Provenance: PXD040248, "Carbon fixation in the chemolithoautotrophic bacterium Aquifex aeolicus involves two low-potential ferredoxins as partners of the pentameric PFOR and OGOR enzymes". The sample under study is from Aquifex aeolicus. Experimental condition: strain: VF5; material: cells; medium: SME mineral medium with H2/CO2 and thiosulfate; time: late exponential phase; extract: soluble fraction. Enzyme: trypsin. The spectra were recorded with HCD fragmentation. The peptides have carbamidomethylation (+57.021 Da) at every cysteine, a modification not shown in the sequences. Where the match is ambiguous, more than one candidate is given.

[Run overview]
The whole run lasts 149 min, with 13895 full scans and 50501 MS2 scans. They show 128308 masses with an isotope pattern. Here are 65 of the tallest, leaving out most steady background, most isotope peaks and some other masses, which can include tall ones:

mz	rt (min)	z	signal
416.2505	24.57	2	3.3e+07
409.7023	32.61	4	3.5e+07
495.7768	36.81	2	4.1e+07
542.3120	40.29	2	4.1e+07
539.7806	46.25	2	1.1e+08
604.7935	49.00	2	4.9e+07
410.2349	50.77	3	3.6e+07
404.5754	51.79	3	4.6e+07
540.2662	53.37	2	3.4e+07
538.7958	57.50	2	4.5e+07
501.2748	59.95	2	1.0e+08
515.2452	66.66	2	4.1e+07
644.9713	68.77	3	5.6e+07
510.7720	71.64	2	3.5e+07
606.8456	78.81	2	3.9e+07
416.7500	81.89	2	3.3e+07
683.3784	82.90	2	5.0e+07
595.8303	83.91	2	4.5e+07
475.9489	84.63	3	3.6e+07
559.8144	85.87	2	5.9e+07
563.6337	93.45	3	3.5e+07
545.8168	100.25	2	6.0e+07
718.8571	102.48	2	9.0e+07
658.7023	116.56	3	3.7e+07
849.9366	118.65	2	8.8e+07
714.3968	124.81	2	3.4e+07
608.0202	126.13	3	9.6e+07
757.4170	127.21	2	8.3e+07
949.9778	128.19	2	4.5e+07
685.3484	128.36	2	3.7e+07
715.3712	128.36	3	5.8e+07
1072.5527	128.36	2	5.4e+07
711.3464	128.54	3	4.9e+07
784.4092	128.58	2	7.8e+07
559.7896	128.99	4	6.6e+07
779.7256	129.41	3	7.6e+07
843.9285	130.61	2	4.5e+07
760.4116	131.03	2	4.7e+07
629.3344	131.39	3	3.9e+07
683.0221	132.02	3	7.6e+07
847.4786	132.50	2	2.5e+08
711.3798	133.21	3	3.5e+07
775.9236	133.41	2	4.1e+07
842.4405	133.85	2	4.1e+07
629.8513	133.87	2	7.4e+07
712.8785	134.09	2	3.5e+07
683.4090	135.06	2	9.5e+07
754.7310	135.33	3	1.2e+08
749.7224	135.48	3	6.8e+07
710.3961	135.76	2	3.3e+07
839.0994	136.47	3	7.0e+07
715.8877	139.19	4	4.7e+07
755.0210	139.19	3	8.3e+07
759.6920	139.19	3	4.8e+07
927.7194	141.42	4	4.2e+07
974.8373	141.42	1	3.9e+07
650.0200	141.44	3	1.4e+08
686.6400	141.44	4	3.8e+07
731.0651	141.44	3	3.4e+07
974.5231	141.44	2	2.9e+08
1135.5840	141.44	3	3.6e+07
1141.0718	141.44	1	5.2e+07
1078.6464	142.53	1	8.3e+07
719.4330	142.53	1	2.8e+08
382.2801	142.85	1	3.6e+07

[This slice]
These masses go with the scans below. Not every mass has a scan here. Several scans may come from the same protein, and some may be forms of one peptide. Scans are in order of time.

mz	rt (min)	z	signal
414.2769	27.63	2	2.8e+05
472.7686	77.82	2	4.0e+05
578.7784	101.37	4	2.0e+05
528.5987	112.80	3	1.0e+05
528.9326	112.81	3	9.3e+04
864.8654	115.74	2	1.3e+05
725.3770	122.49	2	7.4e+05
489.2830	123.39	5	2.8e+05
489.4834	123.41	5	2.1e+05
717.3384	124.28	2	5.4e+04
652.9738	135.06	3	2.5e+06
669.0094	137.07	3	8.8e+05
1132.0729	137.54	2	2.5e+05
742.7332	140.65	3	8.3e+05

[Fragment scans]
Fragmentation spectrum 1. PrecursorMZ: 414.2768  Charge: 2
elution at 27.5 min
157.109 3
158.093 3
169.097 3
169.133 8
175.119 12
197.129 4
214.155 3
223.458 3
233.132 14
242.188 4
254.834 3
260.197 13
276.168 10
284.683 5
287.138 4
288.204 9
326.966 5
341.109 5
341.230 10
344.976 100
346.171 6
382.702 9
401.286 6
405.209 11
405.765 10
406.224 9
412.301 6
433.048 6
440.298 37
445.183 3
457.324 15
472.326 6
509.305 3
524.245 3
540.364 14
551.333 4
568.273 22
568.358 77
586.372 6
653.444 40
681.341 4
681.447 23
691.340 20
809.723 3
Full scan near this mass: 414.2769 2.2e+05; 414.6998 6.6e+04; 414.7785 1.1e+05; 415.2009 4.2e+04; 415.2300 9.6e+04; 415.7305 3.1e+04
Proposed peptide: RLAVQIK
Confidence: about even
Other contenders: RLANLIK [less likely]
The evidence is split between these peptides.
Source protein: Small ribosomal subunit protein bS18 (rpsR, O66476), if the peptide is right
Identified fragments, taking the likeliest candidate: b5+ 568.358, a6+ 653.444, b4+ 440.298, b6+ 681.447, a5+ 540.364, y2+ 260.197, b3+ 341.230, precursor-NH3++ 405.765, b5-NH3++ 276.168, a4+ 412.301, b5++ 284.683, y2-H2O+ 242.188, b5-NH3+ 551.333

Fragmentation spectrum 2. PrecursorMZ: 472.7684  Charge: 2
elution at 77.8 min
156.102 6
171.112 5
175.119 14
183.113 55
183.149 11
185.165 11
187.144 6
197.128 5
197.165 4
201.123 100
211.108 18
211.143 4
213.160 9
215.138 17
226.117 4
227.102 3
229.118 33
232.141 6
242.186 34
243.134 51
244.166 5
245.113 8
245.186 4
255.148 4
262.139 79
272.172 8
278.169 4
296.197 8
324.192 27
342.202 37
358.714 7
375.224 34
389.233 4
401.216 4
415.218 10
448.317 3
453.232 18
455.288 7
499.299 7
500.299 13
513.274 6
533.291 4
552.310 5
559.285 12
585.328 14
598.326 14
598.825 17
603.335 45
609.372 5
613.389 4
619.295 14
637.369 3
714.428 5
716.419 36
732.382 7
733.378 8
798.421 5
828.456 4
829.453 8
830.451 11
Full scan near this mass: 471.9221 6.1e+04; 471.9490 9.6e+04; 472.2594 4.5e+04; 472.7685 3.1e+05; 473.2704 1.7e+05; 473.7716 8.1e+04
Proposed peptide: EVLEVLKD
Confidence: highly likely
Source protein: Putative esterase aq_1494 (aq_1494, O67466)
Identified fragments: a2+ 201.123, y2+ 262.139, int. LE 243.134, y5+ 603.335, b3+ 342.202, y6+ 716.419, int. LK 242.186, y3+ 375.224, b2+ 229.118, b3-H2O+ 324.192, b4-H2O+ 453.232, b2-H2O+ 211.108, int. LE-CO 215.138, y5-H2O+ 585.328, int. VL-CO 185.165, int. VL 213.160, y2-NH3+ 245.113, y6++ 358.714, int. LEVL 455.288

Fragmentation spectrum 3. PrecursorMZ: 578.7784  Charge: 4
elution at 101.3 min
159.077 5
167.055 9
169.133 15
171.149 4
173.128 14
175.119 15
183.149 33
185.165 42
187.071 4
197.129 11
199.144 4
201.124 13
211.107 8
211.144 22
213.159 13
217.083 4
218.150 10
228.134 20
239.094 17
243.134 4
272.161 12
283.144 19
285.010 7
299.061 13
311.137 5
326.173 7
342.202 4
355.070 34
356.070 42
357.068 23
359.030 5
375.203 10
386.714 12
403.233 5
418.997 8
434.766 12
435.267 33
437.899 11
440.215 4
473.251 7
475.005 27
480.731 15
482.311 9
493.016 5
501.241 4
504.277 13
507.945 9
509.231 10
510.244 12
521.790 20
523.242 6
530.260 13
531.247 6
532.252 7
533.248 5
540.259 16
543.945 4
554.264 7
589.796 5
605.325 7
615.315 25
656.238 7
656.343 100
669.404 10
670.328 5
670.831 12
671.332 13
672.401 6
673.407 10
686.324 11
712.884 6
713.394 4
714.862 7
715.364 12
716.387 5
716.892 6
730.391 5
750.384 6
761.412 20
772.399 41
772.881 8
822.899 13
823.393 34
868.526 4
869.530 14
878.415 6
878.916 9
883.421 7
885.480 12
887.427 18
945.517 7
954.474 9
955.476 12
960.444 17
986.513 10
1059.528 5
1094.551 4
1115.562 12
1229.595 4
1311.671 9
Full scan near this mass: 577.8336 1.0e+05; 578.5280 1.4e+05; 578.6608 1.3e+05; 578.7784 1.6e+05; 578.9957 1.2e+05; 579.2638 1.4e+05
Proposed peptide: VQFYETDAQGIVHHSNYFR with an M+1 precursor
Confidence: almost certain
Source protein: Putative esterase aq_1494 (aq_1494, O67466)
Identified fragments: y6+ 823.393, y10++ 615.315, b2+ 228.134, y15++ 887.427, y7+ 960.444, y1+ 175.119, y7++ 480.731, y14++ 822.899, y8++ 530.260, y11-NH3++ M+1 671.332, y12++ M+1 715.364, y11-NH3++ 670.831, y5+ 686.324, b3+ 375.203, y15-NH3++ 878.916, b2-NH3+ 211.107, y12++ 714.862, y15-H2O++ 878.415, y8+ 1059.528, y11-H2O++ 670.328, y10+ 1229.595

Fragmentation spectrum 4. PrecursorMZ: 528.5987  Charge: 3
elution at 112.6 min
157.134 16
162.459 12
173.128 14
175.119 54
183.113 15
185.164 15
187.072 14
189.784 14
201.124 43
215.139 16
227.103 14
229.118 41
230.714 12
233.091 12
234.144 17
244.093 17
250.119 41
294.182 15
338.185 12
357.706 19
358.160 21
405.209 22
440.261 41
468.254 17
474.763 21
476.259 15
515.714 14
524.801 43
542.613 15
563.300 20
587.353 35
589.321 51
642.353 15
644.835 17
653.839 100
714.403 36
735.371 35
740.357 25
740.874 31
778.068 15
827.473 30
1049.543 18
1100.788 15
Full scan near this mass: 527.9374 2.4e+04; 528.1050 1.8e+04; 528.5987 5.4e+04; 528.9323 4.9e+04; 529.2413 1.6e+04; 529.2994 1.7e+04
Proposed peptide: NYEELRNFLTER
Confidence: almost certain
Source protein: Small ribosomal subunit protein bS18 (rpsR, O66476)
Identified fragments: y10++ 653.839, y1+ 175.119, y9++ 589.321, y8++ 524.801, a2+ 250.119, y11++ 735.371, y3+ 405.209, y10-H2O++ 644.835, y7++ 468.254

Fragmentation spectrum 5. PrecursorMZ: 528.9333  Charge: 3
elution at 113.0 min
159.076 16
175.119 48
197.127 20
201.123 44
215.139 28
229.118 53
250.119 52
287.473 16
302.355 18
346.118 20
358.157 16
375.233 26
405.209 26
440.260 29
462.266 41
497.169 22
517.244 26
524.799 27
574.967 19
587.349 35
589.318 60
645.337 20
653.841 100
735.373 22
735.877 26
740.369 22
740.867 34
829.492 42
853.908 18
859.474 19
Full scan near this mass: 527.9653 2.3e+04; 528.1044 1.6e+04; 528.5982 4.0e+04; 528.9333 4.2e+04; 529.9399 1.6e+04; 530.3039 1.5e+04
Proposed peptide: NYEELRNFLTER with an M+1 precursor
Confidence: almost certain
Source protein: Small ribosomal subunit protein bS18 (rpsR, O66476)
Identified fragments: y10++ 653.841, y9++ 589.318, a2+ 250.119, y1+ 175.119, y8++ 524.799, y11++ M+1 735.877, y3+ 405.209, y11++ 735.373

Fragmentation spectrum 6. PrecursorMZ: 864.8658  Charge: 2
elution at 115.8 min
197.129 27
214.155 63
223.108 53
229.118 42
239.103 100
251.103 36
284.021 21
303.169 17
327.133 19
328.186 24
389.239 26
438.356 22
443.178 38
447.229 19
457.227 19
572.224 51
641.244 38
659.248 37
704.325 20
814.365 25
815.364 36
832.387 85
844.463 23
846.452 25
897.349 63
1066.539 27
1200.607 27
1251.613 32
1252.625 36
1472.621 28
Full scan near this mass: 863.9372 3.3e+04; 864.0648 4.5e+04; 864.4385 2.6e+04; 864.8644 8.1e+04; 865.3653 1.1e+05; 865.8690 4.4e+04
Proposed peptide: IDVEGGNFPSEEESYG
Confidence: highly likely
Source protein: 3-methyl-2-oxobutanoate hydroxymethyltransferase (panB, O67783)
Identified fragments: y2+ 239.103, b8+ 832.387, y8+ 897.349, int. PSEEE 572.224, b2+ 229.118, int. PSEE 443.178, int. PSEEES 659.248, b8-NH3+ 815.364, b14-H2O+ 1472.621, b8-H2O+ 814.365, b3+ 328.186, b4+ 457.227

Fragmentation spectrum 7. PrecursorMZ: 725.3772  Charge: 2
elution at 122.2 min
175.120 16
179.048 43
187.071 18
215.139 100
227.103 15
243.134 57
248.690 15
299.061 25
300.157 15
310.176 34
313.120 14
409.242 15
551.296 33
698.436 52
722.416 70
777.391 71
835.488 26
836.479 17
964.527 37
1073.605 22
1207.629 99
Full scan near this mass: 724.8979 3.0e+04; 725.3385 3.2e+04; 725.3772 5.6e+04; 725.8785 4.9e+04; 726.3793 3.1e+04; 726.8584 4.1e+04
Proposed peptide: LEGGEEIAELVYK
Confidence: almost certain
Source protein: 3-methyl-2-oxobutanoate hydroxymethyltransferase (panB, O67783)
Identified fragments: a2+ 215.139, y11+ 1207.629, y6+ 722.416, b2+ 243.134, y8+ 964.527, y2+ 310.176, y7+ 835.488, int. EG 187.071, b3+ 300.157, y3+ 409.242

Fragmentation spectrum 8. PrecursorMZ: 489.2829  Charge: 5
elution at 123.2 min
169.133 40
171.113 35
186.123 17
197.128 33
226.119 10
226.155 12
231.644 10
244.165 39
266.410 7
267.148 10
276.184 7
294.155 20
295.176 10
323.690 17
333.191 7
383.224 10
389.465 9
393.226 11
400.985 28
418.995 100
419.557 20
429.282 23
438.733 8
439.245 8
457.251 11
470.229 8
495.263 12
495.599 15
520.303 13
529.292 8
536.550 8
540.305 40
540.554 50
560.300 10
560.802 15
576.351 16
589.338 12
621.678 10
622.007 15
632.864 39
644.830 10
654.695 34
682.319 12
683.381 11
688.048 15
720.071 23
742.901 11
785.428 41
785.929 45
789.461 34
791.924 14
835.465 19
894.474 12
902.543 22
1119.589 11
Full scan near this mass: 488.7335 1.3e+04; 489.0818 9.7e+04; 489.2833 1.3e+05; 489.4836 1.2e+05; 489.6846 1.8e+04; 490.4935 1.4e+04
Proposed peptide: IGIPVVGHVGFTPQHINVFGKPK with an M+1 precursor
Confidence: almost certain
Source protein: 3-methyl-2-oxobutanoate hydroxymethyltransferase (panB, O67783)
Identified fragments: y14++ M+1 785.929, y14++ 785.428, y2+ 244.165, y11++ 632.864, b2+ 171.113, y7+ 789.461, y18+++ 654.695, y20+++ 720.071, y4+ 429.282, y8+ 902.543, int. VGH 294.155, y5+ 576.351, y17+++ M+1 622.007, y9++ 520.303, y16-H2O++ 894.474, y2-H2O+ 226.155, b12++ 589.338, y12++ 683.381, int. VVGH 393.226, y17+++ 621.678, int. FGK 333.191

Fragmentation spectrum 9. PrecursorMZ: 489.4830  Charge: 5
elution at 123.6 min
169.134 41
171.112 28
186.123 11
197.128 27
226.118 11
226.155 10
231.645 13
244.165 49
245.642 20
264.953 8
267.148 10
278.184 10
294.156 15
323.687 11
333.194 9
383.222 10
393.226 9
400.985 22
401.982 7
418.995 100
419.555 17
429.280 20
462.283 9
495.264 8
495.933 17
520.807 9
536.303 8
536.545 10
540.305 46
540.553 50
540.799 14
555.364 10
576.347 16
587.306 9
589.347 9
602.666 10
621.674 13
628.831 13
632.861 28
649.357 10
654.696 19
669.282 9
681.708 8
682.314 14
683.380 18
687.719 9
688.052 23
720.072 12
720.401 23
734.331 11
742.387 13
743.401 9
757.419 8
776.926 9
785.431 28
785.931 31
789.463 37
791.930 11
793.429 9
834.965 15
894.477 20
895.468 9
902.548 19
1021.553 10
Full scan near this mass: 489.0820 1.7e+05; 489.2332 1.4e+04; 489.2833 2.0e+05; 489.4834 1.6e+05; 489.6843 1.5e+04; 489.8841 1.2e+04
Proposed peptide: IGIPVVGHVGFTPQHINVFGKPK with an M+2 precursor
Confidence: almost certain
Source protein: 3-methyl-2-oxobutanoate hydroxymethyltransferase (panB, O67783)
Identified fragments: y2+ 244.165, y7+ 789.463, y14++ M+1 785.931, b2+ 171.112, y11++ 632.861, y14++ 785.431, y19+++ M+1 688.052, y20+++ M+1 720.401, y4+ 429.280, y8+ 902.548, y18+++ 654.696, y12++ 683.380, y5+ 576.347, int. VGH 294.156, y15++ 834.965, y17+++ 621.674, y20+++ 720.072, y2-H2O+ 226.155, y16+++ 602.666, int. FGK 333.194, int. VVGH 393.226, y19+++ 687.719, b12++ 589.347, y14-NH3++ 776.926

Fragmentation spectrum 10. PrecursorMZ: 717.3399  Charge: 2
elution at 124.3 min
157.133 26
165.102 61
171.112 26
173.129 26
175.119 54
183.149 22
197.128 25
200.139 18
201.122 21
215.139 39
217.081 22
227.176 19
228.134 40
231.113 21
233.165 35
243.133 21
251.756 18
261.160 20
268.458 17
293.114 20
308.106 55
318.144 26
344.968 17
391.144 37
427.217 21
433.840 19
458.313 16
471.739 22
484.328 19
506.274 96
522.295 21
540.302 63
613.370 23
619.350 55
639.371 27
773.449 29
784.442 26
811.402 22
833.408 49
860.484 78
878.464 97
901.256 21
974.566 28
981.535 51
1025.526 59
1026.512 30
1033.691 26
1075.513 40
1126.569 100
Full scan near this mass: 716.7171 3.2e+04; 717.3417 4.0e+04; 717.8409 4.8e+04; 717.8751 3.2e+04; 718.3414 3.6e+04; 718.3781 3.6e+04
Proposed peptide: FCTFCVIPYAR
Confidence: almost certain
Source protein: Threonylcarbamoyladenosine tRNA methylthiotransferase MtaB (mtaB, O66772)
Identified fragments: y9+ 1126.569, y7+ 878.464, y4+ 506.274, y8+ 1025.526, y5+ 619.350, b2+ 308.106, y1+ 175.119, b3-H2O+ 391.144

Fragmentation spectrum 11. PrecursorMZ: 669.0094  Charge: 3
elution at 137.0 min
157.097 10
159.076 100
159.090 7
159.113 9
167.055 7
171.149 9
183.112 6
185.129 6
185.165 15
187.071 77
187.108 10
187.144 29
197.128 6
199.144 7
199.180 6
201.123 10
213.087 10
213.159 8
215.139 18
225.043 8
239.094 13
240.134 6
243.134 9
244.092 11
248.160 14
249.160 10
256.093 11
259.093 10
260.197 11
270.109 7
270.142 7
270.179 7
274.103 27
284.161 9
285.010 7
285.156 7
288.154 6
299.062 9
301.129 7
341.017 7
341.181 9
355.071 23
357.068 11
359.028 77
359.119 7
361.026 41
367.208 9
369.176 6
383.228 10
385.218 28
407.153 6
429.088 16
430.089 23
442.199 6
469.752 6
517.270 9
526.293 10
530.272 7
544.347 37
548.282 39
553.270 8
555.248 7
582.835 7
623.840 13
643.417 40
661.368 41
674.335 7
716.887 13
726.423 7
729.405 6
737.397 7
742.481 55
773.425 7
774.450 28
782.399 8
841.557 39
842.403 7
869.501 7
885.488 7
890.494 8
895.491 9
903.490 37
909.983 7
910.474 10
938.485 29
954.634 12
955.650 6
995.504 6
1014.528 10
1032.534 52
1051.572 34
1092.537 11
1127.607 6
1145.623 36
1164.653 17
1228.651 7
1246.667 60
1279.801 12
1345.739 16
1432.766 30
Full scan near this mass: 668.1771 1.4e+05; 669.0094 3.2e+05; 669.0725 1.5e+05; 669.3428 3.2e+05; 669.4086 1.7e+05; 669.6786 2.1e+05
Proposed peptide: GEGDTLSVTLEEIIYHTK
Confidence: almost certain
Source protein: 3-methyl-2-oxobutanoate hydroxymethyltransferase (panB, O67783)
Identified fragments: a2+ 159.076, b2+ 187.071, y10+ 1246.667, y8+ 1032.534, y5+ 661.368, y4+ 548.282, y7+ 903.490, y9+ 1145.623, y12+ 1432.766, int. TL-CO 187.144, y3+ 385.218, y6+ 774.450, int. GDT 274.103, int. TL 215.139, y11+ 1345.739, y2+ 248.160, y12++ 716.887, y10++ 623.840, b3+ 244.092, int. GDT-H2O 256.093, y8-H2O+ 1014.528, int. EE 259.093, int. LS 201.123, int. SV 187.108, int. LE 243.134, y3-H2O+ 367.208, int. SV-CO 159.113, y4-H2O+ 530.272, b4+ 359.119, y10-H2O+ 1228.651, y13++ 773.425, y7-H2O+ 885.488, int. YH 301.129, y16++ 909.983, int. SVT-H2O 270.142, y9-H2O+ 1127.607, int. TL-H2O 197.128, int. LS-H2O 183.112, int. SVT 288.154
Further peaks fit a co-eluting peptide: GVIAEKQPDILVVVGNILK (3+), giving b2+ 157.097, y2+ 260.197, b3+ 270.179, y5+ 544.347, y6+ 643.417, y7+ 742.481, y9+ 954.634, b10+ 1051.572, b11+ 1164.653, y12+ 1279.801

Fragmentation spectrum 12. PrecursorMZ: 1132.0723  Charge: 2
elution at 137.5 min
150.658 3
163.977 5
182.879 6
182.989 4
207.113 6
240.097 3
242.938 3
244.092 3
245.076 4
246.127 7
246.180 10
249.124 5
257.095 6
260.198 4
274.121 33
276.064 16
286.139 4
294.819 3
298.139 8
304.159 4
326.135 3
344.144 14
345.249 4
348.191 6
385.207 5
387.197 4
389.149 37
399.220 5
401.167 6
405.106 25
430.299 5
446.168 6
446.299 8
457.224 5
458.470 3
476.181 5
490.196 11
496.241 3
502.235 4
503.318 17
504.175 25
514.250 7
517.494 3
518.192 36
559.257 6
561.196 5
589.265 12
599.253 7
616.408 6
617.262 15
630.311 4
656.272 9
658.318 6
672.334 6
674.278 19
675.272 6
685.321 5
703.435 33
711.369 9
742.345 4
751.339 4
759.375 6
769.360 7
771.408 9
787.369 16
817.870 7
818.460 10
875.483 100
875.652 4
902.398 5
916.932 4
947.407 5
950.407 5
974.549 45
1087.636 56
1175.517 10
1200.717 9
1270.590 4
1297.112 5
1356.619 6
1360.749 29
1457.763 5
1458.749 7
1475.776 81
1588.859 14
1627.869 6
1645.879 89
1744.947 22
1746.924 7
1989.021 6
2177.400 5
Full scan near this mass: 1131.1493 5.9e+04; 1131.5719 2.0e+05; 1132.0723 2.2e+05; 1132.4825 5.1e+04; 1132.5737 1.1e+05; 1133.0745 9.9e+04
Proposed peptide: LCDEVGIDCILVGDSLGTVVK with an M+1 precursor
Confidence: almost certain
Source protein: 3-methyl-2-oxobutanoate hydroxymethyltransferase (panB, O67783)
Identified fragments: y9+ 875.483, y16+ 1645.879, y14+ 1475.776, y11+ 1087.636, y10+ 974.549, b3+ 389.149, b4+ 518.192, y7+ 703.435, b2+ 274.121, y13+ 1360.749, int. CDE 405.106, int. CDEV 504.175, y17+ 1744.947, b6+ 674.278, y5+ 503.318, b7+ 787.369, int. CD 276.064, b5+ 617.262, int. DEV 344.144, y15+ 1588.859, a5+ 589.265, a4+ 490.196, y2+ 246.180, b10+ 1175.517, y8+ 818.460, b6-H2O+ 656.272, y12+ 1200.717, y4+ 446.299, b5-H2O+ 599.253, a2+ 246.127, y14-NH3+ 1458.749, b7-H2O+ 769.360, y16-H2O+ 1627.869, y6+ 616.408, y19+ 1989.021, int. GIDC 446.168, int. DEVG 401.167, a7+ 759.375, y14-H2O+ 1457.763, b8+ 902.398, int. VGID 385.207, int. EVG 286.139, int. DE 245.076, b11-H2O+ 1270.590, y3+ 345.249, int. IDCI 502.235, int. DEV-H2O 326.135

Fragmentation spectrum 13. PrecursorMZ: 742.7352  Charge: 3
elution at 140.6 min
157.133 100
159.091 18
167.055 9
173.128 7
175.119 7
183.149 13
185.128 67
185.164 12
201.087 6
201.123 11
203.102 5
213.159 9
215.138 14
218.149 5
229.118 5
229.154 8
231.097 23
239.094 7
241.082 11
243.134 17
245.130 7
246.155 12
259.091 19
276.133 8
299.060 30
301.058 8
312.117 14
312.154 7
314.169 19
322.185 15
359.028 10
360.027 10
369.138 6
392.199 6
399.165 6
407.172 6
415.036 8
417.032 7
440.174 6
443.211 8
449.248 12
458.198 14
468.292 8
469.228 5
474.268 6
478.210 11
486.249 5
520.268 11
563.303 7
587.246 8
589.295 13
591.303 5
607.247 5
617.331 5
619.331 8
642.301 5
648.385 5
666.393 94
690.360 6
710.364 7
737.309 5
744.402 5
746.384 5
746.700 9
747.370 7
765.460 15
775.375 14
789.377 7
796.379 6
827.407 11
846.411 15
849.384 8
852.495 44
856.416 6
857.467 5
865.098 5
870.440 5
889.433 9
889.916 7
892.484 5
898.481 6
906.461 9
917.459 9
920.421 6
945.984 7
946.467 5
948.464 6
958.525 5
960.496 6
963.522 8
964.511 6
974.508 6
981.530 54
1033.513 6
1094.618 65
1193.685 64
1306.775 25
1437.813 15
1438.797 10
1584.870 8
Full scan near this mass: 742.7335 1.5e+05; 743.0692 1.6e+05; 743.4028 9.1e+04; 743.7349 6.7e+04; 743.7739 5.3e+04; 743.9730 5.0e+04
Proposed peptide: ALEEAGAFMIVLESVPTHLAK
Confidence: almost certain
Source protein: 3-methyl-2-oxobutanoate hydroxymethyltransferase (panB, O67783)
Identified fragments: a2+ 157.133, y6+ 666.393, b2+ 185.128, y10+ 1094.618, y11+ 1193.685, y9+ 981.530, y8+ 852.495, y12+ 1306.775, int. EE-CO 231.097, b3+ 314.169, int. EE 259.091, int. LE 243.134, int. HLA 322.185, y7+ 765.460, y13+ 1437.813, int. LE-CO 215.138, int. PTHL 449.248, int. IV-CO 185.164, y2-NH3+ 201.123, int. EE-H2O 241.082, int. IV 213.159, y9-H2O+ 963.522, b4+ 443.211, int. GAF 276.133, y14+ 1584.870, y4+ 468.292, int. MI 245.130, b8+ 789.377, b18++ 948.464, b9+ 920.421, b10+ 1033.513, int. FMI 392.199, int. GAFM 407.172, y9-NH3+ 964.511, int. EA 201.087, y2+ 218.149, y17++ 892.484, y6-H2O+ 648.385, b7+ 642.301

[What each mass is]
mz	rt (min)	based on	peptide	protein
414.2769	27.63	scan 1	RLAVQIK (uncertain)	rpsR, if the peptide is right
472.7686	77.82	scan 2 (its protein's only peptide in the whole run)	EVLEVLKD	aq_1494 (rests on one peptide)
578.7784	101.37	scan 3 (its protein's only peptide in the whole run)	VQFYETDAQGIVHHSNYFR with an M+1 precursor	aq_1494 (rests on one peptide)
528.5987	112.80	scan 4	NYEELRNFLTER	rpsR
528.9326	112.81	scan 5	NYEELRNFLTER with an M+1 precursor	rpsR
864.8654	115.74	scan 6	IDVEGGNFPSEEESYG	panB
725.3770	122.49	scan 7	LEGGEEIAELVYK	panB
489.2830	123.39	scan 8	IGIPVVGHVGFTPQHINVFGKPK with an M+1 precursor	panB
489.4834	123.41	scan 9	IGIPVVGHVGFTPQHINVFGKPK with an M+2 precursor	panB
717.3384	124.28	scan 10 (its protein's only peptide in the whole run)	FCTFCVIPYAR	mtaB (rests on one peptide)
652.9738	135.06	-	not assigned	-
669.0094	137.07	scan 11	GEGDTLSVTLEEIIYHTK	panB
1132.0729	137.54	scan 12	LCDEVGIDCILVGDSLGTVVK with an M+1 precursor	panB
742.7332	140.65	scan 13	ALEEAGAFMIVLESVPTHLAK	panB

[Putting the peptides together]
- Scans 2 and 3: 2 peptides of Putative esterase aq_1494 (aq_1494, O67466). These scans cover residues 9-27 and 121-128 of its 128 residues.
- Scans 6, 7, 8, 9, 11, 12 and 13: 6 peptides of 3-methyl-2-oxobutanoate hydroxymethyltransferase (panB, O67783). These scans cover residues 31-69, 114-126, 130-152, 170-190 and 250-265 of its 265 residues.